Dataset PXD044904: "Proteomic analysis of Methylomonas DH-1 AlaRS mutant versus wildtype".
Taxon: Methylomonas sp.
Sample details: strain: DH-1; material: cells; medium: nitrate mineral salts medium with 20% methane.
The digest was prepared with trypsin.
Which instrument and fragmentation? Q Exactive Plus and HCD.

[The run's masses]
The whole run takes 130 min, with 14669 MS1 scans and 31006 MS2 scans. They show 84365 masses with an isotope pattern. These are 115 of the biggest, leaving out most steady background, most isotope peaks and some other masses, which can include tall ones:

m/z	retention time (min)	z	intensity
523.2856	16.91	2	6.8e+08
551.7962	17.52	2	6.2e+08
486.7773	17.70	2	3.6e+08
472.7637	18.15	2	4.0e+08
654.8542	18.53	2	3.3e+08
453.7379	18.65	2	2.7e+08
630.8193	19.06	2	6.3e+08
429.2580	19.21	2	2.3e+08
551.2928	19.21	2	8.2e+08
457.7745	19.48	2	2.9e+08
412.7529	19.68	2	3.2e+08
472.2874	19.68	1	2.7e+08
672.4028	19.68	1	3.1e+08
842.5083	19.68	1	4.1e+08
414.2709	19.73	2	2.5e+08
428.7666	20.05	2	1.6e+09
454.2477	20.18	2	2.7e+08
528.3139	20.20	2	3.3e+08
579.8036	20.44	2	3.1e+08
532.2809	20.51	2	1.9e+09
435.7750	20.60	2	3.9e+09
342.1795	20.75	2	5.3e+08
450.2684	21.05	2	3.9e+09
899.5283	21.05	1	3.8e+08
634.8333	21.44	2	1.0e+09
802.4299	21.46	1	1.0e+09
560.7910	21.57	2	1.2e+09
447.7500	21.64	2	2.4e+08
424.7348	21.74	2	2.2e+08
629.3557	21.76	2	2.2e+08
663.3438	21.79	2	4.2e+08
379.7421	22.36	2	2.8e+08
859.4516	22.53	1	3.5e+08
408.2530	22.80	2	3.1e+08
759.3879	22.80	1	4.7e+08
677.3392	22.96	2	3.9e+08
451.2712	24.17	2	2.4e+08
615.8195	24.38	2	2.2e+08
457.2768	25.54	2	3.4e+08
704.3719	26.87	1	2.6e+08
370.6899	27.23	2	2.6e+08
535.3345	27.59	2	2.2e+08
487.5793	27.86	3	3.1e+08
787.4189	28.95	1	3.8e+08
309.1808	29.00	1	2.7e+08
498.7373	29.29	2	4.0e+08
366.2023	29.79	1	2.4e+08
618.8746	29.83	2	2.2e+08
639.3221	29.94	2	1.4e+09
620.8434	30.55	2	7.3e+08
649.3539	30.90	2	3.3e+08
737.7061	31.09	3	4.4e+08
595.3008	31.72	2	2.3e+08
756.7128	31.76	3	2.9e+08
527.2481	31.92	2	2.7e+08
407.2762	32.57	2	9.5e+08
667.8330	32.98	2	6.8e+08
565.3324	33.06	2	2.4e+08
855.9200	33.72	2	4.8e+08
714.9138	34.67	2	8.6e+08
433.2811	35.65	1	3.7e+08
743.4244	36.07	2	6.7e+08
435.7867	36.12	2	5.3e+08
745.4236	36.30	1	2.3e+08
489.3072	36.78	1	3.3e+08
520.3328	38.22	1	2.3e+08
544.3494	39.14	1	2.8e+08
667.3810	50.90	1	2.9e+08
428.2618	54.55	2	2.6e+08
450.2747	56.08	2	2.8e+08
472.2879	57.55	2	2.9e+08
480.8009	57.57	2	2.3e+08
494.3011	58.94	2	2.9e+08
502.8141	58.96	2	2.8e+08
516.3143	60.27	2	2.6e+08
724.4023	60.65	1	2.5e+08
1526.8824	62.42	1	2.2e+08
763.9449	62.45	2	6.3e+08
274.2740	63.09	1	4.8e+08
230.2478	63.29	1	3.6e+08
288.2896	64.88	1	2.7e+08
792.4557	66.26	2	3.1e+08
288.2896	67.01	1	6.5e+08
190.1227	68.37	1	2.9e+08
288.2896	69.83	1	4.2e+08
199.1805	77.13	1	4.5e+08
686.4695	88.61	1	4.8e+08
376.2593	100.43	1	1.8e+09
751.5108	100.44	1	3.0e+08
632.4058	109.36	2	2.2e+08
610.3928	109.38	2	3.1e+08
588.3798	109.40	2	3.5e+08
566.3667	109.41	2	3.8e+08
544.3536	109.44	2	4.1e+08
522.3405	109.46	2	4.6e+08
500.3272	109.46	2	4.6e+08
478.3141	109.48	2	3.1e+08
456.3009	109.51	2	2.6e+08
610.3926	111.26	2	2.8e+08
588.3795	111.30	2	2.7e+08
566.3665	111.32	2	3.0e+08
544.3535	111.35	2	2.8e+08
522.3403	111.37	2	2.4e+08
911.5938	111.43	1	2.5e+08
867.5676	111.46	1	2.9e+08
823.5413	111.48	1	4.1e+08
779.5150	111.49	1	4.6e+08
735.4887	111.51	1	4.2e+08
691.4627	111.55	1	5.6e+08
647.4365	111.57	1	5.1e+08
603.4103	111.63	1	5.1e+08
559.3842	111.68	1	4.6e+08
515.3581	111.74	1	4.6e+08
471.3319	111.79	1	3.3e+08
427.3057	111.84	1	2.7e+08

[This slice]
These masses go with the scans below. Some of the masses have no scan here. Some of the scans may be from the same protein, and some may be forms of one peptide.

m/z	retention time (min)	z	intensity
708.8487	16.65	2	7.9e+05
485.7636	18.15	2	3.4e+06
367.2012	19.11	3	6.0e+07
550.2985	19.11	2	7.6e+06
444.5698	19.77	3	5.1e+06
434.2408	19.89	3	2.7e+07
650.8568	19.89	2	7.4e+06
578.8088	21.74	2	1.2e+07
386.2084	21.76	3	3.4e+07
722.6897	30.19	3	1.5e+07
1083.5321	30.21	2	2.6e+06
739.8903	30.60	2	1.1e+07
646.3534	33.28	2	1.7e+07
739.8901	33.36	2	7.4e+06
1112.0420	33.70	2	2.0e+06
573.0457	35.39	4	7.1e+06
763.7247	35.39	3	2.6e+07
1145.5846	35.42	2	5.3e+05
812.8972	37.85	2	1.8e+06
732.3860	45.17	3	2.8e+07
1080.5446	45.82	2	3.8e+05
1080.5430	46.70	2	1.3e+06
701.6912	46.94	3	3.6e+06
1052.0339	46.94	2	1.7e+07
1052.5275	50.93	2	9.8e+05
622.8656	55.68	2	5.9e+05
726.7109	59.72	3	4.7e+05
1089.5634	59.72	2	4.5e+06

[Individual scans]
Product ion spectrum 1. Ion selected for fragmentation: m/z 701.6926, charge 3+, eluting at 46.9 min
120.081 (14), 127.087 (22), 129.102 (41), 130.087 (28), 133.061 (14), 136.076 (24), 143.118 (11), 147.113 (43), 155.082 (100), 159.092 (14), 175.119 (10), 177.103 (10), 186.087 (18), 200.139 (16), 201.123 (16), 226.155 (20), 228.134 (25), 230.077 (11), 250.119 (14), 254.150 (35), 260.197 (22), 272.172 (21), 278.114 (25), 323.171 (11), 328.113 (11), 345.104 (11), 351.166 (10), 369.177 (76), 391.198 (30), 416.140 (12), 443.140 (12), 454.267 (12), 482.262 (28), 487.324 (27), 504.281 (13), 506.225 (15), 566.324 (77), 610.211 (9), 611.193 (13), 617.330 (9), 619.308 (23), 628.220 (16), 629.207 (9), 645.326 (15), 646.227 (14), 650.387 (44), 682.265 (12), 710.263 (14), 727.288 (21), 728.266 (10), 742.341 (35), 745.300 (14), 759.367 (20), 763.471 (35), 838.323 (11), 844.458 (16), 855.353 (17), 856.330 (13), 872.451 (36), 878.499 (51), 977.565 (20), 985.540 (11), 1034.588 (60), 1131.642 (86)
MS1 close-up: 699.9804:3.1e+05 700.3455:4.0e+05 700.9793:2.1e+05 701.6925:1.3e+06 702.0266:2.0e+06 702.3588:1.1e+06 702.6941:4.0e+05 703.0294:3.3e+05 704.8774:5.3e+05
Proposed peptides:
- ANDDETVAGVPGVDIYNLIK [0.99]
From: DNA-directed RNA polymerase subunit beta (rpoB, A0A177NUF9, Methylomonas koyamae)
Ions assigned: internal PG-28 at 127.087, y1-18 at 129.102, y1-17 at 130.087, imm Y at 136.076, y1 at 147.113, internal PG at 155.082, b2 at 186.087, internal NL-28 at 200.139, internal TV at 201.123, internal NL at 228.134, internal ND at 230.077, internal YN-28 at 250.119, internal GVP at 254.150, y2 at 260.197, internal YN at 278.114, internal NDD at 345.104, internal PGVD at 369.177, internal IYN at 391.198, b4 at 416.140, internal PGVDI at 482.262, y4 at 487.324, internal IYNL at 504.281, internal DIYN at 506.225, y10^2+ at 566.324, b6-18 at 628.220, b6-17 at 629.207, internal PGVDIY at 645.326, b6 at 646.227, y5 at 650.387, b7-18 at 727.288, b7 at 745.300, y6 at 763.471, b9-18 at 855.353, b9-17 at 856.330, y7 at 878.499, y8 at 977.565, y9 at 1034.588, y10 at 1131.642

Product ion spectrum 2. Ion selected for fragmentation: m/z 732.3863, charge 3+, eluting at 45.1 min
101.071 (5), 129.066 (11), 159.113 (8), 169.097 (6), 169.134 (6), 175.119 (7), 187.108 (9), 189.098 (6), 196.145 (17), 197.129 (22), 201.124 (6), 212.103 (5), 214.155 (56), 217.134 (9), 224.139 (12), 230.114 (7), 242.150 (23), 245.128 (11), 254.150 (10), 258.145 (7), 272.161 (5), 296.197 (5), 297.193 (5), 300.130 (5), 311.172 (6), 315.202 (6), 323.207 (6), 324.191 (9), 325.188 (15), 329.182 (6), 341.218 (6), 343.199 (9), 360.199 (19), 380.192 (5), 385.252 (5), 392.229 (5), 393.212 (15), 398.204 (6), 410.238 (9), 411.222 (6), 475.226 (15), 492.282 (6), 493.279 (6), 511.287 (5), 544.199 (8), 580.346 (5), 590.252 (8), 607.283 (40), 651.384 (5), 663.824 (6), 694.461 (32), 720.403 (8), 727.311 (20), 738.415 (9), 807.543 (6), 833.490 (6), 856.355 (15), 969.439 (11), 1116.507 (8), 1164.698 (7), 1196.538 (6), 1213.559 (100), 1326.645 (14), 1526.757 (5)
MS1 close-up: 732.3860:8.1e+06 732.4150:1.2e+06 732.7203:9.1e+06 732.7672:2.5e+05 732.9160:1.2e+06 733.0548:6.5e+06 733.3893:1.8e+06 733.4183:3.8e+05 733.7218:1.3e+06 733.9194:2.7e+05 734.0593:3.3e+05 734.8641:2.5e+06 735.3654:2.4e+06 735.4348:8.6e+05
Proposed peptides:
- QIVSVAASIIPFLEHDDANR [0.99]
From: DNA-directed RNA polymerase subunit beta (rpoB, A0A177NUF9, Methylomonas koyamae)
Ions assigned: a1 at 101.071, internal VS-28 at 159.113, internal VS-18 at 169.097, y1 at 175.119, internal VS at 187.108, internal SI at 201.124, internal AAS-18 at 212.103, a2 at 214.155, internal PF-28 at 217.134, b2-18 at 224.139, internal AAS at 230.114, b2 at 242.150, internal PF at 245.128, internal ASI-18 at 254.150, internal SVA at 258.145, internal ASI at 272.161, b3-18 at 323.207, b3-17 at 324.191, internal SVAA at 329.182, b3 at 341.218, internal AASI at 343.199, y3 at 360.199, internal LEH at 380.192, b4-18 at 410.238, b4-17 at 411.222, y4 at 475.226, b6-18 at 580.346, y5 at 590.252, y10^2+ at 607.283, b7-18 at 651.384, y11^2+ at 663.824, y6 at 727.311, b8-18 at 738.415, y7 at 856.355, y8 at 969.439, y9 at 1116.507, y10-17 at 1196.538, y10 at 1213.559, y11 at 1326.645, y13 at 1526.757

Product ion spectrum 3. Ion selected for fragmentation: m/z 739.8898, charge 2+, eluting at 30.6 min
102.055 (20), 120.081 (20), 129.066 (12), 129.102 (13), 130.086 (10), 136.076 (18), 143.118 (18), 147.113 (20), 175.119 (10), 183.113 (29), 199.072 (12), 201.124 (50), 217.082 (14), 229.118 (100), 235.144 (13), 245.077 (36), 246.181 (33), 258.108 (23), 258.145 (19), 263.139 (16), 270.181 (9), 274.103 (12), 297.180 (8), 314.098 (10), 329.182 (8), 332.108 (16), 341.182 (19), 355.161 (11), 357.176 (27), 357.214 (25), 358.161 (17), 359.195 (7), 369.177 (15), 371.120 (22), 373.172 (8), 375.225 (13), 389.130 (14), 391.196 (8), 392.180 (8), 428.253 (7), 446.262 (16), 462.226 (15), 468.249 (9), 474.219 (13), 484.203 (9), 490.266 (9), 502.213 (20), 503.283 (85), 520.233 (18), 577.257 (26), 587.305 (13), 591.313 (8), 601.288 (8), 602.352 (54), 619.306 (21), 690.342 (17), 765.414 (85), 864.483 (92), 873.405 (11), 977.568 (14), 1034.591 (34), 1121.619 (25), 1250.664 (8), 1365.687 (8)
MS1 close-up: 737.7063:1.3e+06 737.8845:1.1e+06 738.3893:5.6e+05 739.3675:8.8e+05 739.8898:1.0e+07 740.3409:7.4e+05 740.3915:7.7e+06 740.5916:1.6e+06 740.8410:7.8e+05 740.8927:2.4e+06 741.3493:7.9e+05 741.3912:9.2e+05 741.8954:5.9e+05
Proposed peptides:
- LDESGIVYVGAEVK [0.99]
From: DNA-directed RNA polymerase subunit beta (rpoB, A0A177NUF9, Methylomonas koyamae)
Ions assigned: imm E at 102.055, internal GA at 129.066, y1-18 at 129.102, y1-17 at 130.086, imm Y at 136.076, y1 at 147.113, internal ES-18 at 199.072, a2 at 201.124, internal ES at 217.082, b2 at 229.118, internal VY-28 at 235.144, internal DE at 245.077, y2 at 246.181, internal GAE at 258.108, internal SGI at 258.145, internal VY at 263.139, internal GIV at 270.181, internal ESG at 274.103, internal DES-18 at 314.098, internal DES at 332.108, internal VGAE at 357.176, y3-18 at 357.214, b3 at 358.161, y3 at 375.225, internal DESG at 389.130, internal YVGA at 391.196, y4-18 at 428.253, y4 at 446.262, a5 at 474.219, b5-18 at 484.203, b5 at 502.213, y5 at 503.283, y6 at 602.352, y7 at 765.414, y8 at 864.483, y9 at 977.568, y10 at 1034.591, y11 at 1121.619, y12 at 1250.664, y13 at 1365.687

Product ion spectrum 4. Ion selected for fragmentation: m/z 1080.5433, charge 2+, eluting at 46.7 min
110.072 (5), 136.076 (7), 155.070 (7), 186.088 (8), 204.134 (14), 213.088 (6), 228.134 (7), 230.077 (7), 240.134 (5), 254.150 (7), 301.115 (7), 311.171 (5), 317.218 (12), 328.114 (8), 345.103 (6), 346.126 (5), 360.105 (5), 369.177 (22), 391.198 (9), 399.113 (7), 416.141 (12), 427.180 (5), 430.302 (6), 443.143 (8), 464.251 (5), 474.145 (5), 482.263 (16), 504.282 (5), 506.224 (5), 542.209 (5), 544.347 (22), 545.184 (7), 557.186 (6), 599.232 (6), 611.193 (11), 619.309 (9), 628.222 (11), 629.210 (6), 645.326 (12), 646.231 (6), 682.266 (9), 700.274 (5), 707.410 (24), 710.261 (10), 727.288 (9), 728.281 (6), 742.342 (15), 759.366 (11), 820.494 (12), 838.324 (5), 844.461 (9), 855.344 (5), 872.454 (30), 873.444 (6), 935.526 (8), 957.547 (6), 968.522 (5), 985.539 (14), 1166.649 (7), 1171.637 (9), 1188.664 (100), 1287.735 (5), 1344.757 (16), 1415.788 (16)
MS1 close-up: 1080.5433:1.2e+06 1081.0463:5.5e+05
Proposed peptides: no peptide assigned

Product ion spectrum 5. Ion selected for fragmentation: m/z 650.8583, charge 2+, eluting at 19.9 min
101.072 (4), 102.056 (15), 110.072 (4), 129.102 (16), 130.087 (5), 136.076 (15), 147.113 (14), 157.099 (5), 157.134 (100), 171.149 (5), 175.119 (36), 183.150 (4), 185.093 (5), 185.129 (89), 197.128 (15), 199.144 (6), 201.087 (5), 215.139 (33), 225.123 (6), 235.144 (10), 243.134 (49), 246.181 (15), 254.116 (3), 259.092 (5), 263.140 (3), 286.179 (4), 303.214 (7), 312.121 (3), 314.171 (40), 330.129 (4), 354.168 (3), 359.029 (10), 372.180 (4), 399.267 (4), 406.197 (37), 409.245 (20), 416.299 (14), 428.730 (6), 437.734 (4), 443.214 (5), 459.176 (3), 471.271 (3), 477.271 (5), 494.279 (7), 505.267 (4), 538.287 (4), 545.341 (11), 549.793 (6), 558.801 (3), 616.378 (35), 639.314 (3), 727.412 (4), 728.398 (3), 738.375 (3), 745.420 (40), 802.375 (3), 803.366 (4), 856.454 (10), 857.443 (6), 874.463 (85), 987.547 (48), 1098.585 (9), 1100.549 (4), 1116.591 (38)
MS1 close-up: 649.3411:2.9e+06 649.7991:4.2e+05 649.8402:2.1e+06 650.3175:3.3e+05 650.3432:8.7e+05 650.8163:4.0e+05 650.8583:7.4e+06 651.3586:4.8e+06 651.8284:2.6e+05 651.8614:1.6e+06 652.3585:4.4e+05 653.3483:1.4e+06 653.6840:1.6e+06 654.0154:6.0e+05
Proposed peptides:
- ALEIEEAEIKR [0.99]
From: DNA-directed RNA polymerase subunit beta (rpoB, A0A177NUF9, Methylomonas koyamae)
Ions assigned: imm E at 102.056, a2 at 157.134, y1 at 175.119, b2 at 185.129, internal EA at 201.087, internal LE-28 at 215.139, internal LE-18 at 225.123, internal LE at 243.134, internal EE at 259.092, a3 at 286.179, y2 at 303.214, internal EEA-18 at 312.121, b3 at 314.171, internal EEA at 330.129, y3-17 at 399.267, b4-18 at 409.245, y3 at 416.299, y7-18^2+ at 428.730, y7^2+ at 437.734, internal IEEA at 443.214, internal EEAE at 459.176, y8^2+ at 494.279, b5-18 at 538.287, y4 at 545.341, y9-18^2+ at 549.793, y9^2+ at 558.801, y5 at 616.378, y6-18 at 727.412, y6-17 at 728.398, y6 at 745.420, y7-18 at 856.454, y7-17 at 857.443, y7 at 874.463, y8 at 987.547, y9-18 at 1098.585, y9 at 1116.591

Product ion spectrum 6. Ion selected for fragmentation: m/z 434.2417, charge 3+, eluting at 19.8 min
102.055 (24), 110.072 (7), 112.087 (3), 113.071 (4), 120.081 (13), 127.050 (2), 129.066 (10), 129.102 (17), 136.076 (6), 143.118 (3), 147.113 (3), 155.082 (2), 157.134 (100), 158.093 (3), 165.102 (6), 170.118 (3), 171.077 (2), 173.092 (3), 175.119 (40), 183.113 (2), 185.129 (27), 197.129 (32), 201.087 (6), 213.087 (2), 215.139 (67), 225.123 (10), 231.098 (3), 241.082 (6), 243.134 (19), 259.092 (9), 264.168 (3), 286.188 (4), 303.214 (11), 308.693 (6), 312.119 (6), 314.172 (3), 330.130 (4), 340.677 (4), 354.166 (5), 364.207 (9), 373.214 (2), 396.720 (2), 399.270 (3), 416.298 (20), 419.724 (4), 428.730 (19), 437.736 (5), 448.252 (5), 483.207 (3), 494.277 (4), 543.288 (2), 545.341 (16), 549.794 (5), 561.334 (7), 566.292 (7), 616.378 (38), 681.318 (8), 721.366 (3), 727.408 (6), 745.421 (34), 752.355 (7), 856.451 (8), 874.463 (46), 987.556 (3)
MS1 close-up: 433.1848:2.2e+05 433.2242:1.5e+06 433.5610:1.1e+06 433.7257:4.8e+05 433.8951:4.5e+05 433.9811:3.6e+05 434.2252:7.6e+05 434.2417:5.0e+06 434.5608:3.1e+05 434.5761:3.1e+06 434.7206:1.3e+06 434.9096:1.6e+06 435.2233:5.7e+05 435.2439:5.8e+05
The same neutral mass as scan 5, in a different charge state and at about the same time. Shared peaks include scan 5's y3, y4, y5, y6, y7, y7^2+, y8 and y8^2+.
Proposed peptides:
- ALEIEEAEIKR [0.99]
From: DNA-directed RNA polymerase subunit beta (rpoB, A0A177NUF9, Methylomonas koyamae)
Ions assigned: imm E at 102.055, imm R-17 at 112.087, a2 at 157.134, y1-17 at 158.093, internal EA-28 at 173.092, y1 at 175.119, b2 at 185.129, internal EA at 201.087, internal LE-28 at 215.139, internal LE-18 at 225.123, internal EE-28 at 231.098, internal EE-18 at 241.082, internal LE at 243.134, internal EE at 259.092, y4-18^2+ at 264.168, y2-17 at 286.188, y2 at 303.214, y5^2+ at 308.693, internal EEA-18 at 312.119, b3 at 314.172, internal EEA at 330.130, y6-18^2+ at 364.207, y6^2+ at 373.214, y3-17 at 399.270, y3 at 416.298, y7-18^2+ at 428.730, y7^2+ at 437.736, y8^2+ at 494.277, y4 at 545.341, y9-18^2+ at 549.794, y5 at 616.378, y6-18 at 727.408, y6 at 745.421, y7-18 at 856.451, y7 at 874.463, y8 at 987.556

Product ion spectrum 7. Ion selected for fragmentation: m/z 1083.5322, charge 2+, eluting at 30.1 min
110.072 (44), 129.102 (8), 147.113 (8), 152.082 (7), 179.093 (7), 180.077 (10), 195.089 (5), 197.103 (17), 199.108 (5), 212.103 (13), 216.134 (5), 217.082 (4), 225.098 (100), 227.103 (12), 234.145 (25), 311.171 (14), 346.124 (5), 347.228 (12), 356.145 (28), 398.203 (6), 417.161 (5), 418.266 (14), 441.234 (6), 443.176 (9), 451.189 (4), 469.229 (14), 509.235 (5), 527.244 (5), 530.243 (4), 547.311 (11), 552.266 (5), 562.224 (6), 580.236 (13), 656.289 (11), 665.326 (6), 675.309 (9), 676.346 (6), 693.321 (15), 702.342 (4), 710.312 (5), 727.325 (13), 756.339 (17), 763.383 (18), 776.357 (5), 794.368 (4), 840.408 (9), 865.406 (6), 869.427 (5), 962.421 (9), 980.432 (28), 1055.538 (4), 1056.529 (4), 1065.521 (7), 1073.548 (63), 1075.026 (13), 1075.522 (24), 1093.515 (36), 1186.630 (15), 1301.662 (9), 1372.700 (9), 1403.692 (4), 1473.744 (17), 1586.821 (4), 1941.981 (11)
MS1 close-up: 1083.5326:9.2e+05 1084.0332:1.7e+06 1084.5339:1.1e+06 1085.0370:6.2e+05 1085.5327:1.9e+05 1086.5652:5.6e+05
Proposed peptides:
- HSPEEITADIPNVSEEALSK [0.99]
From: DNA-directed RNA polymerase subunit beta (rpoB, A0A177NUF9, Methylomonas koyamae)
Ions assigned: imm H at 110.072, y1-18 at 129.102, y1 at 147.113, a2 at 197.103, internal PE-28 at 199.108, internal PN at 212.103, y2-18 at 216.134, internal SE at 217.082, b2 at 225.098, internal PE at 227.103, y2 at 234.145, internal PNV at 311.171, internal SEE at 346.124, y3 at 347.228, internal PEE at 356.145, internal PNVS at 398.203, internal SEEA at 417.161, y4 at 418.266, internal SPEE at 443.176, b4 at 451.189, internal PEEI at 469.229, internal PNVSE at 527.244, y5 at 547.311, b5-18 at 562.224, b5 at 580.236, internal PNVSEE at 656.289, a6 at 665.326, b6-18 at 675.309, y6 at 676.346, b6 at 693.321, b13^2+ at 702.342, y7 at 763.383, b7-18 at 776.357, b7 at 794.368, b8 at 865.406, b9-18 at 962.421, b9 at 980.432, y10-18 at 1055.538, y10-17 at 1056.529, a10 at 1065.521, y10 at 1073.548, precursor-17^2+ at 1075.026, precursor-17^2+ isotope at 1075.522, b10 at 1093.515, y11 at 1186.630, y12 at 1301.662, y13 at 1372.700, b13 at 1403.692, y14 at 1473.744, y15 at 1586.821, y18 at 1941.981

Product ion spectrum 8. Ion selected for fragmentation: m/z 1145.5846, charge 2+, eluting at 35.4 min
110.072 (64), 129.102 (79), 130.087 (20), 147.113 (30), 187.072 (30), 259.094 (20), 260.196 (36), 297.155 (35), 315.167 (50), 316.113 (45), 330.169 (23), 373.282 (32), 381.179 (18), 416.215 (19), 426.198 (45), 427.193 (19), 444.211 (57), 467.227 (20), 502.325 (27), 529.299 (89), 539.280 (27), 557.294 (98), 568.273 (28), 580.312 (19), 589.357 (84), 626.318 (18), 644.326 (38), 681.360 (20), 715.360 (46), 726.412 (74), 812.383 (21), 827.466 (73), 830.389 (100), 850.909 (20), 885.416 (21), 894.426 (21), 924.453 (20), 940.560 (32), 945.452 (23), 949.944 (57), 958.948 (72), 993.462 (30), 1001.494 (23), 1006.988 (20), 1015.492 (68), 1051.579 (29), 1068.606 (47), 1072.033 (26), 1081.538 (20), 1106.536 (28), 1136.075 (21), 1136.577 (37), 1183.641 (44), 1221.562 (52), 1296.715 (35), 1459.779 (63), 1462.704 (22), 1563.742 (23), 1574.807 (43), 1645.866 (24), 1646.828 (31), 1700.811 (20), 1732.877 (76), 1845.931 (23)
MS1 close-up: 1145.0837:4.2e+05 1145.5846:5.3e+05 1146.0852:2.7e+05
Proposed peptides:
- KGEEISADYLDQLTHSELLK with an M+1 precursor [0.99]
From: DNA-directed RNA polymerase subunit beta (rpoB, A0A177NUF9, Methylomonas koyamae)
Ions assigned: imm H at 110.072, y1-18 at 129.102, y1-17 at 130.087, y1 at 147.113, internal GE at 187.072, internal EE at 259.094, y2 at 260.196, b3-18 at 297.155, b3 at 315.167, internal GEE at 316.113, internal EIS at 330.169, y3 at 373.282, a4 at 416.215, b4-18 at 426.198, b4 at 444.211, internal HSEL at 467.227, y4 at 502.325, a5 at 529.299, b5-18 at 539.280, b5 at 557.294, y5 at 589.357, b6-18 at 626.318, b6 at 644.326, b7 at 715.360, y6 at 726.412, b8-18 at 812.383, y7 at 827.466, b8 at 830.389, b15^2+ at 850.909, b16-18^2+ at 885.416, b16^2+ at 894.426, b17-18^2+ at 949.944, b17^2+ at 958.948, b9 at 993.462, b18-17^2+ at 1006.988, b18^2+ at 1015.492, y9-17 at 1051.579, y9 at 1068.606, b19^2+ at 1072.033, b10 at 1106.536, precursor-18^2+ at 1136.075, precursor-17^2+ at 1136.577, y10 at 1183.641, b11 at 1221.562, y11 at 1296.715, y12 at 1459.779, b13 at 1462.704, b14 at 1563.742, y13 at 1574.807, b15 at 1700.811, y15 at 1732.877

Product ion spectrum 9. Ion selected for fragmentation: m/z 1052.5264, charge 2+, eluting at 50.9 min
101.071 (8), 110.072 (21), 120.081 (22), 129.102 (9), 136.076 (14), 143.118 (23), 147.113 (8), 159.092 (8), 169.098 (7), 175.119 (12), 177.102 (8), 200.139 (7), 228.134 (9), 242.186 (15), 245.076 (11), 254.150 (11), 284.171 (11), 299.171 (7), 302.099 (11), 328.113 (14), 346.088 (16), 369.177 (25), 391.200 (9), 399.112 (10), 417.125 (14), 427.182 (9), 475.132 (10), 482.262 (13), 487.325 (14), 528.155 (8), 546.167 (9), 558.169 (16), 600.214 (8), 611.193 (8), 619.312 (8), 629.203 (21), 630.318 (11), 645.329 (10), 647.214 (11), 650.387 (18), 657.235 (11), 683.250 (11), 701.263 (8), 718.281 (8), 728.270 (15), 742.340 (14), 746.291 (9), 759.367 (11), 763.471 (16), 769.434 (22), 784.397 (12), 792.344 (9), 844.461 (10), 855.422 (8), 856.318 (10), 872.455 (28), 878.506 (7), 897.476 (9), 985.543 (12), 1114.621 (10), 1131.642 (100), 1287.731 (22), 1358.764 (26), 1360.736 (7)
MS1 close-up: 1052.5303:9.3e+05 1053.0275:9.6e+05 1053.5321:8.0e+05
Relative to scan 1, this peptide measures about 0.98 Da heavier. Shared peaks include scan 1's y1, y4, y5, y6, y7 and y10. Shifted by that mass: that scan's b4 to 417.125, b6 to 647.214, b7 to 746.291.
Proposed peptides:
- AN[+0.9840]DDETVAGVPGVDIYNLIK [0.95]
From: DNA-directed RNA polymerase subunit beta (rpoB, A0A177NUF9, Methylomonas koyamae)
Ions assigned: y1-18 at 129.102, imm Y at 136.076, y1 at 147.113, internal NL-28 at 200.139, internal NL at 228.134, y2-18 at 242.186, internal DE at 245.076, internal GVP at 254.150, b3 at 302.099, internal N[+0.9840]DD at 346.088, internal PGVD at 369.177, internal IYN at 391.200, b4-18 at 399.112, b4 at 417.125, internal N[+0.9840]DDE at 475.132, internal PGVDI at 482.262, y4 at 487.325, b5-18 at 528.155, b5 at 546.167, b6-18 at 629.203, internal PGVDIY at 645.329, b6 at 647.214, y5 at 650.387, b7-18 at 728.270, b7 at 746.291, y6 at 763.471, y16^2+ at 844.461, y7 at 878.506, y10-17 at 1114.621, y10 at 1131.642, y12 at 1287.731, y13 at 1358.764

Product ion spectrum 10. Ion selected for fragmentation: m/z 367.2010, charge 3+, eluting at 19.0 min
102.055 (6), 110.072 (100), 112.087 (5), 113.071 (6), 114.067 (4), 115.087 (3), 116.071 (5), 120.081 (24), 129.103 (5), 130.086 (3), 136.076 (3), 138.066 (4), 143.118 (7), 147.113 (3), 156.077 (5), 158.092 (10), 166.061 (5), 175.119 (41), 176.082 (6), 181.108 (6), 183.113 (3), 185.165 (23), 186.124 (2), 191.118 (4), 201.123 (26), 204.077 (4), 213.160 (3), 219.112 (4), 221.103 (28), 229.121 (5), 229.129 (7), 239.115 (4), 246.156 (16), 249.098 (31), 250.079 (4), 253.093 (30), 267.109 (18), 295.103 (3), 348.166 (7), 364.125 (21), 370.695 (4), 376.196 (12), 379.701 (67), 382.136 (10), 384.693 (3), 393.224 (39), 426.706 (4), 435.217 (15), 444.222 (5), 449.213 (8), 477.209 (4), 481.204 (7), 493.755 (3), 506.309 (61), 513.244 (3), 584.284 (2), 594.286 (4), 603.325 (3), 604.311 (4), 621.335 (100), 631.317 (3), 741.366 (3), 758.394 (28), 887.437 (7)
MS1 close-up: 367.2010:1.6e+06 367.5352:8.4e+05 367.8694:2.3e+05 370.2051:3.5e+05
Proposed peptides:
- IVEHDIFAR [0.99]
From: DNA-directed RNA polymerase subunit beta (rpoB, A0A177NUF9, Methylomonas koyamae)
Ions assigned: imm E at 102.055, imm H at 110.072, imm R-17 at 112.087, imm F at 120.081, y1-17 at 158.092, y1 at 175.119, a2 at 185.165, internal FA-28 at 191.118, b2 at 213.160, internal FA at 219.112, y2-17 at 229.129, internal EH-28 at 239.115, y2 at 246.156, internal EH-18 at 249.098, internal HD at 253.093, internal EH at 267.109, internal EHD-18 at 364.125, y6-18^2+ at 370.695, y3-17 at 376.196, y6^2+ at 379.701, internal EHD at 382.136, y3 at 393.224, y7-18^2+ at 435.217, y7^2+ at 444.222, internal VEHD at 481.204, y8^2+ at 493.755, y4 at 506.309, internal HDIF at 513.244, b5 at 594.286, y5-18 at 603.325, y5-17 at 604.311, y5 at 621.335, y6-17 at 741.366, y6 at 758.394, y7 at 887.437

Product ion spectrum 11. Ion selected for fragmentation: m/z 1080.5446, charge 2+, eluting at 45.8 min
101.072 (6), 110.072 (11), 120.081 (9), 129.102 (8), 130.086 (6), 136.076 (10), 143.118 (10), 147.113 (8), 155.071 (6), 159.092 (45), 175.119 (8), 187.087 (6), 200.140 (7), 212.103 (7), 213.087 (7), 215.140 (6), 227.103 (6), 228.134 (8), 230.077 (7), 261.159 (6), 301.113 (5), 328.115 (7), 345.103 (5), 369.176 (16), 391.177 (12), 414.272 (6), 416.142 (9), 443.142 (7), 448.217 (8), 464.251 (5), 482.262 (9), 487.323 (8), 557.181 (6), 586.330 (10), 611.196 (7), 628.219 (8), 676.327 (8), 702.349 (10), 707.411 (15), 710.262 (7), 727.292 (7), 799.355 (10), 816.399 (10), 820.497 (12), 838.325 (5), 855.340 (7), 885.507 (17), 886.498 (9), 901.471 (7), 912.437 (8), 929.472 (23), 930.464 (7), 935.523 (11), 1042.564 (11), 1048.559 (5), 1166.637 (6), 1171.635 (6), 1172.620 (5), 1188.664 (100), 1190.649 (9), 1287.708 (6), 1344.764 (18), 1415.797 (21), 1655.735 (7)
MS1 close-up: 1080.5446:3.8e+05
Proposed peptides: no peptide assigned

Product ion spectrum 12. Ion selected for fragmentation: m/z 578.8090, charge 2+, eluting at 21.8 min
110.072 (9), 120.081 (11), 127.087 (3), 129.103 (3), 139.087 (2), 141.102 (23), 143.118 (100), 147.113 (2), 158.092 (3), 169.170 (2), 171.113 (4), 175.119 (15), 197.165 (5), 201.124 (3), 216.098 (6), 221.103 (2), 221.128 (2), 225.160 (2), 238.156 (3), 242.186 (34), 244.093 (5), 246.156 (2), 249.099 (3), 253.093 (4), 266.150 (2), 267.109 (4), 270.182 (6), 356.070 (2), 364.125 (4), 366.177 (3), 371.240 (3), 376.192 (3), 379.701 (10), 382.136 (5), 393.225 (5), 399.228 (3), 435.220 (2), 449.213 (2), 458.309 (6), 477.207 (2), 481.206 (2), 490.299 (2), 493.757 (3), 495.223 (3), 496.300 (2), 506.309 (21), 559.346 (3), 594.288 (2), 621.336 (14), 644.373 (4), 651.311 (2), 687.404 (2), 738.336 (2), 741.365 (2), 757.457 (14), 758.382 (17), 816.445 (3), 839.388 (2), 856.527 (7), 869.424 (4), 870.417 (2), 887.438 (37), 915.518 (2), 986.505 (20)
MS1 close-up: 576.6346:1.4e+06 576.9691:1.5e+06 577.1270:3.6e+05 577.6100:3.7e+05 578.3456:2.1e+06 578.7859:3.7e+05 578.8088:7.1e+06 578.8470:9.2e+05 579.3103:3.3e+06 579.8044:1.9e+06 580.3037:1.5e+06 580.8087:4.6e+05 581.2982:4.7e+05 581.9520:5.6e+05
Against scan 10, this peptide measures about 57.02 Da heavier. Shared peaks include scan 10's y1, y2, y3, y4, y5, y6^2+, y7 and y8^2+. Moved by the same mass: that scan's b2 to 270.182, b5 to 651.311.
Proposed peptides:
- [+57.0215]-IVEHDIFAR [0.85]
From: DNA-directed RNA polymerase subunit beta (rpoB, A0A177NUF9, Methylomonas koyamae)
Ions assigned: imm H at 110.072, imm F at 120.081, a1 at 143.118, y1-17 at 158.092, b1 at 171.113, y1 at 175.119, a2 at 242.186, y2 at 246.156, internal EH-18 at 249.099, internal HD at 253.093, internal EH at 267.109, b2 at 270.182, internal EHD-18 at 364.125, internal VEH at 366.177, y6^2+ at 379.701, internal EHD at 382.136, y3 at 393.225, b3 at 399.228, y7-18^2+ at 435.220, internal VEHD at 481.206, y8^2+ at 493.757, internal EHDI at 495.223, y4 at 506.309, y5 at 621.336, b5 at 651.311, y6-17 at 741.365, y7-18 at 869.424, y7-17 at 870.417, y7 at 887.438, y8 at 986.505

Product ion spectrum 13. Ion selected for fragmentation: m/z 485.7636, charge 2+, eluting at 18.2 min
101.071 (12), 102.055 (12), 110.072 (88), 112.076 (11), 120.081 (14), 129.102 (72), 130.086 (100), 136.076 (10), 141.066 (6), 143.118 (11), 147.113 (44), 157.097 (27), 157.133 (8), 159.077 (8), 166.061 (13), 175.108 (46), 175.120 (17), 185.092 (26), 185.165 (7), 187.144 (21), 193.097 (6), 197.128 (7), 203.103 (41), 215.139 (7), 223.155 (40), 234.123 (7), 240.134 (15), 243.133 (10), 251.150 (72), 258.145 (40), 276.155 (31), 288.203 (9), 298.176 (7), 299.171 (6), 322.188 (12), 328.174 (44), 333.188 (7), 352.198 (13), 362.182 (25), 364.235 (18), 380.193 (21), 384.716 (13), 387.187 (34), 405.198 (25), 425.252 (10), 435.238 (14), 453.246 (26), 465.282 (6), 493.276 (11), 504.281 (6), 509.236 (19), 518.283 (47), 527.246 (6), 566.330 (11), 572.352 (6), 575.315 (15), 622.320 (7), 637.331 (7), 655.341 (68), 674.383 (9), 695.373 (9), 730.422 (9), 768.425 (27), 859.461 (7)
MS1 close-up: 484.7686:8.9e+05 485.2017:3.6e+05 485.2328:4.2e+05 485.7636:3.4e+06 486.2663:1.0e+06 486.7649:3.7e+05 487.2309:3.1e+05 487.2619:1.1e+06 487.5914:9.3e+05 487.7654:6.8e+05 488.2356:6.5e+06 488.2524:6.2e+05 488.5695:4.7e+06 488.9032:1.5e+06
Proposed peptides:
- TTIHIEEK [0.99]
From: DNA-directed RNA polymerase subunit beta (rpoB, A0A177NUF9, Methylomonas koyamae)
Ions assigned: imm E at 102.055, imm H at 110.072, y1-18 at 129.102, y1-17 at 130.086, y1 at 147.113, a2 at 175.108, b2-18 at 185.092, internal TI-28 at 187.144, internal TI-18 at 197.128, b2 at 203.103, internal TI at 215.139, internal IH-28 at 223.155, internal IE at 243.133, internal IH at 251.150, y2-18 at 258.145, y2 at 276.155, b3-18 at 298.176, y5^2+ at 328.174, internal TIH at 352.198, internal HIE-18 at 362.182, internal IHI at 364.235, internal HIE at 380.193, y6^2+ at 384.716, y3-18 at 387.187, y3 at 405.198, a4 at 425.252, y7^2+ at 435.238, b4 at 453.246, internal TIHI at 465.282, internal IHIE at 493.276, internal HIEE at 509.236, y4 at 518.283, b5 at 566.330, y5-18 at 637.331, y5 at 655.341, b6 at 695.373, y6 at 768.425

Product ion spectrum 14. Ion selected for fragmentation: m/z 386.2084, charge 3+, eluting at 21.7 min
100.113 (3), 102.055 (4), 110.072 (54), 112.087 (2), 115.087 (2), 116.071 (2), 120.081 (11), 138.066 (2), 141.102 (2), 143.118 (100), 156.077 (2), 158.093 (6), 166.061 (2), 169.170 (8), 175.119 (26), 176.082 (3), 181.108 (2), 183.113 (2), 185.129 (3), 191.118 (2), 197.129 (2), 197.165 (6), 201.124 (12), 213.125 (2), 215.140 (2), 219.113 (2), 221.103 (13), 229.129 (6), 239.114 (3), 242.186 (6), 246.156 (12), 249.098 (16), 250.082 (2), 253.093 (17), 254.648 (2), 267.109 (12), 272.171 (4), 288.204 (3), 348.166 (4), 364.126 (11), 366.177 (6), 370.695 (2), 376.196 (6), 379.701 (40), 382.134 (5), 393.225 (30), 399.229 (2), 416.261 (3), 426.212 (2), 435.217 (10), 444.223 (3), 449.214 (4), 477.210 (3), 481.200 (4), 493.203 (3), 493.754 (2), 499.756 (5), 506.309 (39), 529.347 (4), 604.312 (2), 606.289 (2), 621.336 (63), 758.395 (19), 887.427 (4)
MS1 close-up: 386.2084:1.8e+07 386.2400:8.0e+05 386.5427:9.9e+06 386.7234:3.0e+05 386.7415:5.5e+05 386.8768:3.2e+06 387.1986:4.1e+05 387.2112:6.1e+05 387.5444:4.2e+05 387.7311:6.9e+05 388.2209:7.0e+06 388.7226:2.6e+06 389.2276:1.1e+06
The same neutral mass as scan 12, in a different charge state and at about the same time. The peaks in common include scan 12's y1, y2, y3, y4, y5, y6^2+ and y8^2+.
Proposed peptides:
- [+57.0215]-IVEHDIFAR [0.90]
From: DNA-directed RNA polymerase subunit beta (rpoB, A0A177NUF9, Methylomonas koyamae)
Ions assigned: imm E at 102.055, imm H at 110.072, imm R-17 at 112.087, imm F at 120.081, a1 at 143.118, y1-17 at 158.093, y1 at 175.119, internal FA-28 at 191.118, internal FA at 219.113, y2-17 at 229.129, internal EH-28 at 239.114, a2 at 242.186, y2 at 246.156, internal EH-18 at 249.098, internal HD at 253.093, internal EH at 267.109, internal VEH-18 at 348.166, internal EHD-18 at 364.126, internal VEH at 366.177, y6-18^2+ at 370.695, y3-17 at 376.196, y6^2+ at 379.701, internal EHD at 382.134, y3 at 393.225, y7-18^2+ at 435.217, y7^2+ at 444.223, y8^2+ at 493.754, y4 at 506.309, y5-17 at 604.312, y5 at 621.336, y6 at 758.395

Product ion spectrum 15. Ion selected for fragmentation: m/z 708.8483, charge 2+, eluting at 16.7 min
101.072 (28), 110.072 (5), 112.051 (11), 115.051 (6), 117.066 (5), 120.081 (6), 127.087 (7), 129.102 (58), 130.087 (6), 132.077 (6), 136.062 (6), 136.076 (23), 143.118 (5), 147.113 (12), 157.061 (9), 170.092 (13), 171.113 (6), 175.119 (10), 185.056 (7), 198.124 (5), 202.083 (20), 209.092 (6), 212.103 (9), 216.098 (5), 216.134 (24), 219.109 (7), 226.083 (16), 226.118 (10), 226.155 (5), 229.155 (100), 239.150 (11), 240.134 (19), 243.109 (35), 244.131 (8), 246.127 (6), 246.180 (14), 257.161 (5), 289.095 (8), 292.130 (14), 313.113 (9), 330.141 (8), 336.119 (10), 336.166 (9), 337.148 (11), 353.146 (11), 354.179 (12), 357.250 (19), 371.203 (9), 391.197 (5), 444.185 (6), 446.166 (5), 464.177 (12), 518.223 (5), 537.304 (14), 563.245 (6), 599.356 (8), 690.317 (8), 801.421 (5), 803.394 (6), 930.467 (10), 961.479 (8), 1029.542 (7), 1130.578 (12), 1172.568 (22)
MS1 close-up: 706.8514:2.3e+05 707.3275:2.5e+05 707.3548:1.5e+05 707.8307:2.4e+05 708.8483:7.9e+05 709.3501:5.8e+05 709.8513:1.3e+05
Proposed peptides:
- SNQNTC[+57.0215]INQKPL [0.99]
From: DNA-directed RNA polymerase subunit beta (rpoB, A0A177NUF9, Methylomonas koyamae)
Ions assigned: imm Q at 101.072, b2-17 at 185.056, b2 at 202.083, y2 at 229.155, b3-17 at 313.113, b3 at 330.141, y3 at 357.250, internal NQK at 371.203, b4 at 444.185, y5 at 599.356

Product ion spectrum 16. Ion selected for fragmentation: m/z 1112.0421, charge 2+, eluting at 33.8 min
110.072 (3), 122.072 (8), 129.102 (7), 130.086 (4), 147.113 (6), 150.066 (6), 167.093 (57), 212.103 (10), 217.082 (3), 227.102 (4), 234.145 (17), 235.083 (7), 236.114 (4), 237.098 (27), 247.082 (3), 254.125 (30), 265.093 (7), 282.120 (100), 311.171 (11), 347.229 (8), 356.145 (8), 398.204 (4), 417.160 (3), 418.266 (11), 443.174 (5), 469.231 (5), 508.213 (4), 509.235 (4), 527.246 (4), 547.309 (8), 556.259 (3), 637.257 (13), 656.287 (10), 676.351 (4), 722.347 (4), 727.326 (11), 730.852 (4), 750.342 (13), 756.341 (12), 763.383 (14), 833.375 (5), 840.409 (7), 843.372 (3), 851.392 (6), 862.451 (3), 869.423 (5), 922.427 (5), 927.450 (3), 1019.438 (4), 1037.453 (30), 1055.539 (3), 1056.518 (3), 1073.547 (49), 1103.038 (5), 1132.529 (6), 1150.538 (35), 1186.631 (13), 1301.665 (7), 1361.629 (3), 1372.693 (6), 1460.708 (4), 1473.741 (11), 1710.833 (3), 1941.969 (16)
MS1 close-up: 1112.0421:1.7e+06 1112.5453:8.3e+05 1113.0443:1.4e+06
Proposed peptides:
- H[+57.0215]SPEEITADIPNVSEEALSK [0.35]
- [+57.0215]-HSPEEITADIPNVSEEALSK [0.35]
From: DNA-directed RNA polymerase subunit beta (rpoB, A0A177NUF9, Methylomonas koyamae), if the peptide is right
Ions assigned (top candidate): imm H at 110.072, y1-18 at 129.102, y1-17 at 130.086, y1 at 147.113, a1 at 167.093, internal PN at 212.103, internal SE at 217.082, internal PE at 227.102, y2 at 234.145, a2 at 254.125, b2 at 282.120, internal PNV at 311.171, y3 at 347.229, internal PEE at 356.145, internal PNVS at 398.204, internal SEEA at 417.160, y4 at 418.266, internal SPEE at 443.174, internal PEEI at 469.231, b4 at 508.213, internal PNVSE at 527.246, y5 at 547.309, b5 at 637.257, internal PNVSEE at 656.287, y6 at 676.351, b13-17^2+ at 722.347, b13^2+ at 730.852, b6 at 750.342, y7 at 763.383, b7-18 at 833.375, b7 at 851.392, y8 at 862.451, b8 at 922.427, b9-18 at 1019.438, b9 at 1037.453, y10-18 at 1055.539, y10-17 at 1056.518, y10 at 1073.547, precursor-18^2+ at 1103.038, b10-18 at 1132.529, b10 at 1150.538, y11 at 1186.631, y12 at 1301.665, b12 at 1361.629, y13 at 1372.693, b13 at 1460.708, y14 at 1473.741, y18 at 1941.969

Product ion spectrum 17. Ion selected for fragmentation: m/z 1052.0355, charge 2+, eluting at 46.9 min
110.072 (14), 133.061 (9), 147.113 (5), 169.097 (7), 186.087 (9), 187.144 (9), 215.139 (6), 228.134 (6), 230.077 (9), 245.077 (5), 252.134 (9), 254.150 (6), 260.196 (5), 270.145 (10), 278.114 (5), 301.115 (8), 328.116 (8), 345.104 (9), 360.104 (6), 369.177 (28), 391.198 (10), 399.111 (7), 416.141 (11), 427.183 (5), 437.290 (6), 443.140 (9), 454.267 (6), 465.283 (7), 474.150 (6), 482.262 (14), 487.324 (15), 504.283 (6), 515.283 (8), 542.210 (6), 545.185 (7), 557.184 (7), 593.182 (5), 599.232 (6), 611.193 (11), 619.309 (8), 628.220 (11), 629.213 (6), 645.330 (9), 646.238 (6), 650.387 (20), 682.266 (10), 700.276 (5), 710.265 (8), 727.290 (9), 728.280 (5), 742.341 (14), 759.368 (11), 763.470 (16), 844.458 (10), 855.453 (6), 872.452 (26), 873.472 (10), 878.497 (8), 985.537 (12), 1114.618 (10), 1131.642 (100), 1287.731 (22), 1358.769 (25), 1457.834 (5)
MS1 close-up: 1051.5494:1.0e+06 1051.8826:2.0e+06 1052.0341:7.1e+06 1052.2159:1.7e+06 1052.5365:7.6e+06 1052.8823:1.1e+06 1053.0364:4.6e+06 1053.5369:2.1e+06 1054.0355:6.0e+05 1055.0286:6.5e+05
Same neutral mass as scan 1, in a different charge state and at about the same time. The peaks in common include scan 1's b6, y1, y2, y4, y5, y6, y7 and y10.
Proposed peptides:
- ANDDETVAGVPGVDIYNLIK [0.99]
From: DNA-directed RNA polymerase subunit beta (rpoB, A0A177NUF9, Methylomonas koyamae)
Ions assigned: y1 at 147.113, b2 at 186.087, internal NL at 228.134, internal ND at 230.077, internal DE at 245.077, internal GVP at 254.150, y2 at 260.196, internal YN at 278.114, b3 at 301.115, internal NDD at 345.104, internal DDE at 360.104, internal PGVD at 369.177, internal IYN at 391.198, b4-17 at 399.111, b4 at 416.141, internal NDDE at 474.150, internal PGVDI at 482.262, y4 at 487.324, internal IYNL at 504.283, b5 at 545.185, b6-18 at 628.220, b6 at 646.238, y5 at 650.387, b7-18 at 727.290, b7-17 at 728.280, y6 at 763.470, y7 at 878.497, y10-17 at 1114.618, y10 at 1131.642, y12 at 1287.731, y13 at 1358.769, y14 at 1457.834

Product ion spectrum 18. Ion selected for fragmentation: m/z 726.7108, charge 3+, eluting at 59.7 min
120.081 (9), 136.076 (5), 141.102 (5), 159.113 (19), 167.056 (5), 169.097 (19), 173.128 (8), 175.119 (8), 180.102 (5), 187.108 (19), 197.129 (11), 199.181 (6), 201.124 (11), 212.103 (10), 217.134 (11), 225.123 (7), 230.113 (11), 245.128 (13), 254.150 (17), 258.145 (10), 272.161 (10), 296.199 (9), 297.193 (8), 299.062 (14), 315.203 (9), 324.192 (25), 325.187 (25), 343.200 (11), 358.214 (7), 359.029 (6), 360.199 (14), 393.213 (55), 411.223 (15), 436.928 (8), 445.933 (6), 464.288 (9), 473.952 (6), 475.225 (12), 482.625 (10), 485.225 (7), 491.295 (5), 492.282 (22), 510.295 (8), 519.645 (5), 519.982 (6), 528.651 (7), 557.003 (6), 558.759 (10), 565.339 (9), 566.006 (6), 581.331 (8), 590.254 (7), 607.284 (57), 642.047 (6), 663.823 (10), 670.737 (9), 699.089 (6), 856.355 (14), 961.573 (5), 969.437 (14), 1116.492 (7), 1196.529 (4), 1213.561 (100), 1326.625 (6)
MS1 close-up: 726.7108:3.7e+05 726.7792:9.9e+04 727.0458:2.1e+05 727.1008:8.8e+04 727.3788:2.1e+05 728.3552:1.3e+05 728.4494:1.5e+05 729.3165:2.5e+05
Relative to scan 2, the neutral mass is about 17.03 Da lighter. Shared peaks include that scan's y3, y4, y5, y7, y8, y10, y10^2+ and y11^2+. Shifted by that mass: that scan's b2 to 225.123, b3 to 324.192.
Proposed peptides:
- [-17.0265]-QIVSVAASIIPFLEHDDANR [0.99]
From: DNA-directed RNA polymerase subunit beta (rpoB, A0A177NUF9, Methylomonas koyamae)
Ions assigned: imm F at 120.081, internal VS-28 at 159.113, internal VS-18 at 169.097, internal SI-28 at 173.128, y1 at 175.119, internal VS at 187.108, a2 at 197.129, internal SI at 201.124, internal AAS-18 at 212.103, internal PF-28 at 217.134, b2 at 225.123, internal AAS at 230.113, internal PF at 245.128, internal ASI-18 at 254.150, internal SVA at 258.145, internal ASI at 272.161, a3 at 296.199, b3 at 324.192, internal AASI at 343.200, internal IPF at 358.214, y3 at 360.199, b4-18 at 393.213, b4 at 411.223, y4 at 475.225, y8^2+ at 485.225, b5-18 at 492.282, b5 at 510.295, y9^2+ at 558.759, b6 at 581.331, y5 at 590.254, y10^2+ at 607.284, y11^2+ at 663.823, y7 at 856.355, y8 at 969.437, y10-17 at 1196.529, y10 at 1213.561

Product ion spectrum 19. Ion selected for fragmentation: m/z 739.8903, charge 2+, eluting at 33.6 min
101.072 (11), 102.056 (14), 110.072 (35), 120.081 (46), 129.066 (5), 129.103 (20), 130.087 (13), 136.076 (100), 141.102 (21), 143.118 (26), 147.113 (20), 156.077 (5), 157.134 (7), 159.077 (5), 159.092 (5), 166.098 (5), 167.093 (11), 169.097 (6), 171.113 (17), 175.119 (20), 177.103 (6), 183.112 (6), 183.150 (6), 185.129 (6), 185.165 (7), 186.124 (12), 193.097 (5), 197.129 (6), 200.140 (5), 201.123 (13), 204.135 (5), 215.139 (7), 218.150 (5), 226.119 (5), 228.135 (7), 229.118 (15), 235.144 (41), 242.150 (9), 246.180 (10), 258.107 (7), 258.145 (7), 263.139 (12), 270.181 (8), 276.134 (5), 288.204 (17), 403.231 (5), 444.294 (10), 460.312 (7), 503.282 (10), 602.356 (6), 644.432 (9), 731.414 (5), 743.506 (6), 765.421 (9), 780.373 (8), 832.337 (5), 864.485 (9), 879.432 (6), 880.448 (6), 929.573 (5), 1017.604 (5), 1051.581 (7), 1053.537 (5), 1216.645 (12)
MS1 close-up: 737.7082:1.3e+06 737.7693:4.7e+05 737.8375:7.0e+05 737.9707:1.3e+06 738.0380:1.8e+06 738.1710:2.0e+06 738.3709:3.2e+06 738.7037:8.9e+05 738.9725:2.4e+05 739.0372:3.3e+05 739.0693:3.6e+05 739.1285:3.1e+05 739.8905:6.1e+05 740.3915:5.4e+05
Same precursor as scan 3, but 3 min later. Shared peaks include that scan's b2, y1, y2, y5, y6, y7 and y8.
Proposed peptides:
- LDESGIVYVGAEVK [0.99]
From: DNA-directed RNA polymerase subunit beta (rpoB, A0A177NUF9, Methylomonas koyamae)
Ions assigned: imm E at 102.056, y1-18 at 129.103, y1-17 at 130.087, imm Y at 136.076, y1 at 147.113, a2 at 201.123, internal VGA at 228.135, b2 at 229.118, y2 at 246.180, internal GAE at 258.107, internal SGI at 258.145, internal GIV at 270.181, y5 at 503.282, y6 at 602.356, y7 at 765.421, y8 at 864.485

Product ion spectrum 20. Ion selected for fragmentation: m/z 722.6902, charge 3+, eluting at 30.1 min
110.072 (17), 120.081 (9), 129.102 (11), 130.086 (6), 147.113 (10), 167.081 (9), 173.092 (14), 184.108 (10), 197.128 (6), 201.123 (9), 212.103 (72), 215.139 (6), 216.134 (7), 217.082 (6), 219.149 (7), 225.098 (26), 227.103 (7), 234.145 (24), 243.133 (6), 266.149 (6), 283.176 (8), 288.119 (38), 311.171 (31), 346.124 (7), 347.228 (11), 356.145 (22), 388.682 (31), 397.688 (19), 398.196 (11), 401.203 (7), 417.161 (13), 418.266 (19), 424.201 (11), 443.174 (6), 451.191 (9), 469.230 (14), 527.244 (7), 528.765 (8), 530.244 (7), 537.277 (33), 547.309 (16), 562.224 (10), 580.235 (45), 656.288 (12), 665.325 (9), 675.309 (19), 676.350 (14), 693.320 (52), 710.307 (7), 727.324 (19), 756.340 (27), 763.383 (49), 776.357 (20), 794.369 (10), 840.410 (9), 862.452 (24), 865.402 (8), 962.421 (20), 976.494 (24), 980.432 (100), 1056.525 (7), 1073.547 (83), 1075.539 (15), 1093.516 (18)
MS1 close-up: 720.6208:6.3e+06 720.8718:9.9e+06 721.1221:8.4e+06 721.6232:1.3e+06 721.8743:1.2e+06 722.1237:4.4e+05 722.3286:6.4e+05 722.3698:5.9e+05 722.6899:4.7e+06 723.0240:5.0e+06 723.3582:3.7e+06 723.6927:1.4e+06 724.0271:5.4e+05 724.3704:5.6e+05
Same neutral mass as scan 7, at another charge and at about the same time. Recurring here: that scan's y1, y2, y3, y4, y5, y6, y7 and y10.
Proposed peptides:
- HSPEEITADIPNVSEEALSK [0.99]
From: DNA-directed RNA polymerase subunit beta (rpoB, A0A177NUF9, Methylomonas koyamae)
Ions assigned: imm H at 110.072, y1-18 at 129.102, y1-17 at 130.086, y1 at 147.113, internal TA at 173.092, internal PN-28 at 184.108, internal IT-18 at 197.128, y4-17^2+ at 201.123, internal PN at 212.103, internal IT at 215.139, y2-18 at 216.134, internal SE at 217.082, b2 at 225.098, internal PE at 227.103, y2 at 234.145, internal EI at 243.133, internal TAD at 288.119, internal PNV at 311.171, internal SEE at 346.124, y3 at 347.228, internal PEE at 356.145, b7-18^2+ at 388.682, b7^2+ at 397.688, internal ITAD at 401.203, internal SEEA at 417.161, y4 at 418.266, b8-18^2+ at 424.201, internal SPEE at 443.174, b4 at 451.191, internal PEEI at 469.230, internal PNVSE at 527.244, y10-17^2+ at 528.765, y10^2+ at 537.277, y5 at 547.309, b5-18 at 562.224, b5 at 580.235, internal PNVSEE at 656.288, a6 at 665.325, b6-18 at 675.309, y6 at 676.350, b6 at 693.320, y7 at 763.383, b7-18 at 776.357, b7 at 794.369, y8 at 862.452, b8 at 865.402, b9-18 at 962.421, y9 at 976.494, b9 at 980.432, y10-17 at 1056.525, y10 at 1073.547, b10 at 1093.516

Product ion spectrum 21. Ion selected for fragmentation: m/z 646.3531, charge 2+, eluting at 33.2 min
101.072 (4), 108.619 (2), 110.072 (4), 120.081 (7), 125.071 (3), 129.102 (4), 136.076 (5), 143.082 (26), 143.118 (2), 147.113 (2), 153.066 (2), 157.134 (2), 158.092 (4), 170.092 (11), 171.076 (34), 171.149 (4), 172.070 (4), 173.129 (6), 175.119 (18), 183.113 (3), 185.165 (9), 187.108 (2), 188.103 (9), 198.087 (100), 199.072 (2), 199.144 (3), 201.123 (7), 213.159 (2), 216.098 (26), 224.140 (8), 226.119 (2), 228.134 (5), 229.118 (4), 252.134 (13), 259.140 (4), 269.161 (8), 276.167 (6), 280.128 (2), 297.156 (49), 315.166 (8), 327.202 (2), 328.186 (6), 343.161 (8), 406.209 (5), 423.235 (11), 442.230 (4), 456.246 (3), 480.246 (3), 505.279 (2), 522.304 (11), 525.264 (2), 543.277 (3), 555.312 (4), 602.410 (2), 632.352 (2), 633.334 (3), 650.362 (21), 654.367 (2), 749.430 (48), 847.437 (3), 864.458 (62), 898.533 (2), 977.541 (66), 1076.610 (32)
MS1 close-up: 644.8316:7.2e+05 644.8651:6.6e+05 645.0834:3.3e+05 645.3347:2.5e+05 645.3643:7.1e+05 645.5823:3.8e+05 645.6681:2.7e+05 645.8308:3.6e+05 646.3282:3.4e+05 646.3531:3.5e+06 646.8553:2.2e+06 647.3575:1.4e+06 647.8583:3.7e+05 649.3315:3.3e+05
Proposed peptides:
- [+57.0215]-GTVIDVQVFTR [0.70]
From: DNA-directed RNA polymerase subunit beta (rpoB, A0A177NUF9, Methylomonas koyamae), if the peptide is right
Ions assigned: imm Q at 101.072, imm F at 120.081, y1-17 at 158.092, internal TV-28 at 173.129, y1 at 175.119, internal TV-18 at 183.113, internal VI-28 at 185.165, a2 at 188.103, b2-18 at 198.087, internal TV at 201.123, internal VI at 213.159, b2 at 216.098, internal VQ at 228.134, internal ID at 229.118, y2-17 at 259.140, y2 at 276.167, b3-18 at 297.156, b3 at 315.166, internal VQV at 327.202, internal VID at 328.186, internal DVQ at 343.161, y3-17 at 406.209, y3 at 423.235, internal DVQV at 442.230, internal IDVQ at 456.246, y4-17 at 505.279, y4 at 522.304, b5-18 at 525.264, b5 at 543.277, y5-18 at 632.352, y5-17 at 633.334, y5 at 650.362, y6 at 749.430, y7-17 at 847.437, y7 at 864.458, y8 at 977.541, y9 at 1076.610

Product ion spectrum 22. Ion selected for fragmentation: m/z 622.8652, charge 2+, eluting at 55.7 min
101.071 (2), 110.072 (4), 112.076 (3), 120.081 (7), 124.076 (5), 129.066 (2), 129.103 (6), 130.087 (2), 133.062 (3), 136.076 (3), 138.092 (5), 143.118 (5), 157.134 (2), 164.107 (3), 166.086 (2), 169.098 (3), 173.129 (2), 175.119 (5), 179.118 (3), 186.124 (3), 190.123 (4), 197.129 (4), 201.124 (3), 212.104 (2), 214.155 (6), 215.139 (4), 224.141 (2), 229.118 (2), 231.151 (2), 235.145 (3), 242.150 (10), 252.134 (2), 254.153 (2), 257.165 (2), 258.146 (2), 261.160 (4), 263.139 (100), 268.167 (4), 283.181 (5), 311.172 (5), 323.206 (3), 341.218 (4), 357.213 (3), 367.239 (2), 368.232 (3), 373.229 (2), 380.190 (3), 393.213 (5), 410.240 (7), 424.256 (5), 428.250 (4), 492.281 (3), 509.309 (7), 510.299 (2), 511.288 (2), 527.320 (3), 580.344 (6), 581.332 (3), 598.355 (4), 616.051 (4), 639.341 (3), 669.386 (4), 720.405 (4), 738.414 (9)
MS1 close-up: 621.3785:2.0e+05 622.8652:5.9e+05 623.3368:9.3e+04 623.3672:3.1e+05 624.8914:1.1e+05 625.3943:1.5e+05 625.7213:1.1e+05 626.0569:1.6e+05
Compared with scan 2, this peptide measures about 950.42 Da lighter. The peaks in common include scan 2's b2 and b3. Moved by the same mass: that scan's y9 to 166.086 (y1 here), y10 to 263.139 (y2 here).
Proposed peptides:
- QIVSVAASIIPF [0.99]
From: DNA-directed RNA polymerase subunit beta (rpoB, A0A177NUF9, Methylomonas koyamae)
Ions assigned: a1 at 101.071, imm F at 120.081, y1 at 166.086, internal SI-28 at 173.129, internal SI at 201.124, a2 at 214.155, b2-18 at 224.141, b2 at 242.150, internal SVA at 258.146, y2 at 263.139, b3-18 at 323.206, b3 at 341.218, internal VSVA at 357.213, b4-18 at 410.240, b4 at 428.250, b5-18 at 509.309, b5 at 527.320, b6-18 at 580.344, b6-17 at 581.332, b6 at 598.355, b8-18 at 738.414

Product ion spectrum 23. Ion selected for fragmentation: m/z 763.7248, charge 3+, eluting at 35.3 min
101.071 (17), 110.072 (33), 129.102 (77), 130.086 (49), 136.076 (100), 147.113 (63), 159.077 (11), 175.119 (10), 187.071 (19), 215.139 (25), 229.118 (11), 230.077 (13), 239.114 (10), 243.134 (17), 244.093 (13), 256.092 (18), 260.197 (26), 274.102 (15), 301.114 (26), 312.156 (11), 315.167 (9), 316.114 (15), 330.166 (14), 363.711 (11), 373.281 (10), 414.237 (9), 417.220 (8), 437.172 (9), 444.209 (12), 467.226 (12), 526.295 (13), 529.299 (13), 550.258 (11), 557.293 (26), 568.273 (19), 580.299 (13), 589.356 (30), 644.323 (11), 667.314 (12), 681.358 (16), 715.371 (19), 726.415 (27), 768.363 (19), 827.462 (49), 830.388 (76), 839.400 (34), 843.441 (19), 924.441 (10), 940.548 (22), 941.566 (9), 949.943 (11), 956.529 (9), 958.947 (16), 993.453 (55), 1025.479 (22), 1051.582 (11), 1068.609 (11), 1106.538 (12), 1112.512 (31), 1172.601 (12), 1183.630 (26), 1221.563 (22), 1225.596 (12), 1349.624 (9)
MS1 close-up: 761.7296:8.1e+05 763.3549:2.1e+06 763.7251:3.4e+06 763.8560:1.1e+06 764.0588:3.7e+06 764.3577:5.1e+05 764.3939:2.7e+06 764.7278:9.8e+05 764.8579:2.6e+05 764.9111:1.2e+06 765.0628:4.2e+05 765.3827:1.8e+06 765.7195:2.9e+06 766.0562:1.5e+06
Proposed peptides:
- KGEEISADYLDQLTHSELLK [0.99]
From: DNA-directed RNA polymerase subunit beta (rpoB, A0A177NUF9, Methylomonas koyamae)
Ions assigned: imm Q at 101.071, imm H at 110.072, y1-18 at 129.102, y1-17 at 130.086, imm Y at 136.076, y1 at 147.113, internal SA at 159.077, internal GE at 187.071, internal LT at 215.139, internal LD at 229.118, internal TH at 239.114, internal EI at 243.134, internal DQ at 244.093, internal SAD-18 at 256.092, y2 at 260.197, internal SAD at 274.102, internal EIS-18 at 312.156, b3 at 315.167, internal GEE at 316.114, internal EIS at 330.166, y6^2+ at 363.711, y3 at 373.281, y7^2+ at 414.237, b4 at 444.209, internal HSEL at 467.226, y9-17^2+ at 526.295, a5 at 529.299, b5 at 557.293, y5 at 589.356, b6 at 644.323, y6 at 726.415, y7 at 827.462, b8 at 830.388, y8 at 940.548, b17-18^2+ at 949.943, b17^2+ at 958.947, b9 at 993.453, y9-17 at 1051.582, y9 at 1068.609, b10 at 1106.538, y10 at 1183.630, b11 at 1221.563, b12 at 1349.624

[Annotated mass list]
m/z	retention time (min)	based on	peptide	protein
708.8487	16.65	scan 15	SNQNTC[+57.0215]INQKPL	rpoB
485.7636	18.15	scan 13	TTIHIEEK	rpoB
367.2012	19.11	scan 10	IVEHDIFAR	rpoB
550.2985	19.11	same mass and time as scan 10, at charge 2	IVEHDIFAR	rpoB
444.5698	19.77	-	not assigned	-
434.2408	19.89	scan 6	ALEIEEAEIKR	rpoB
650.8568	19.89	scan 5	ALEIEEAEIKR	rpoB
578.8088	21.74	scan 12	[+57.0215]-IVEHDIFAR	rpoB
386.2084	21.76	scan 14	[+57.0215]-IVEHDIFAR	rpoB
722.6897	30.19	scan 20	HSPEEITADIPNVSEEALSK	rpoB
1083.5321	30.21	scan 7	HSPEEITADIPNVSEEALSK	rpoB
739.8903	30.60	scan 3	LDESGIVYVGAEVK	rpoB
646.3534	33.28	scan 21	[+57.0215]-GTVIDVQVFTR (uncertain)	rpoB, if the peptide is right
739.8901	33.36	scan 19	LDESGIVYVGAEVK	rpoB
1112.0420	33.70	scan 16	H[+57.0215]SPEEITADIPNVSEEALSK (only a guess)	rpoB, if the peptide is right
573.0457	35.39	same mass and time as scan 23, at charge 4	KGEEISADYLDQLTHSELLK	rpoB
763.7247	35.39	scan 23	KGEEISADYLDQLTHSELLK	rpoB
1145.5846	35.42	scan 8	KGEEISADYLDQLTHSELLK with an M+1 precursor	rpoB
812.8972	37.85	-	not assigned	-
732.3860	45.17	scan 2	QIVSVAASIIPFLEHDDANR	rpoB
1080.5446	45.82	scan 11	not assigned	-
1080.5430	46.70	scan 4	not assigned	-
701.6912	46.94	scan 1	ANDDETVAGVPGVDIYNLIK	rpoB
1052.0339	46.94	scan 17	ANDDETVAGVPGVDIYNLIK	rpoB
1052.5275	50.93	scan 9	AN[+0.9840]DDETVAGVPGVDIYNLIK	rpoB
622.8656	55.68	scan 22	QIVSVAASIIPF	rpoB
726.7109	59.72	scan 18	[-17.0265]-QIVSVAASIIPFLEHDDANR	rpoB
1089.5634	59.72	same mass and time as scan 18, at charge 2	[-17.0265]-QIVSVAASIIPFLEHDDANR	rpoB

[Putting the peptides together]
- Scans 1, 2, 3, 5, 6, 7, 8, 9, 10, 12, 13, 14, 15, 17, 18, 19, 20, 22 and 23: 10 peptides of DNA-directed RNA polymerase subunit beta (rpoB, A0A177NUF9, Methylomonas koyamae). These scans cover residues 665-684, 742-761, 765-776, 835-842, 851-884, 951-961, 972-980 and 999-1018 of its 1358 residues. Scans 16 and 21 may belong here too.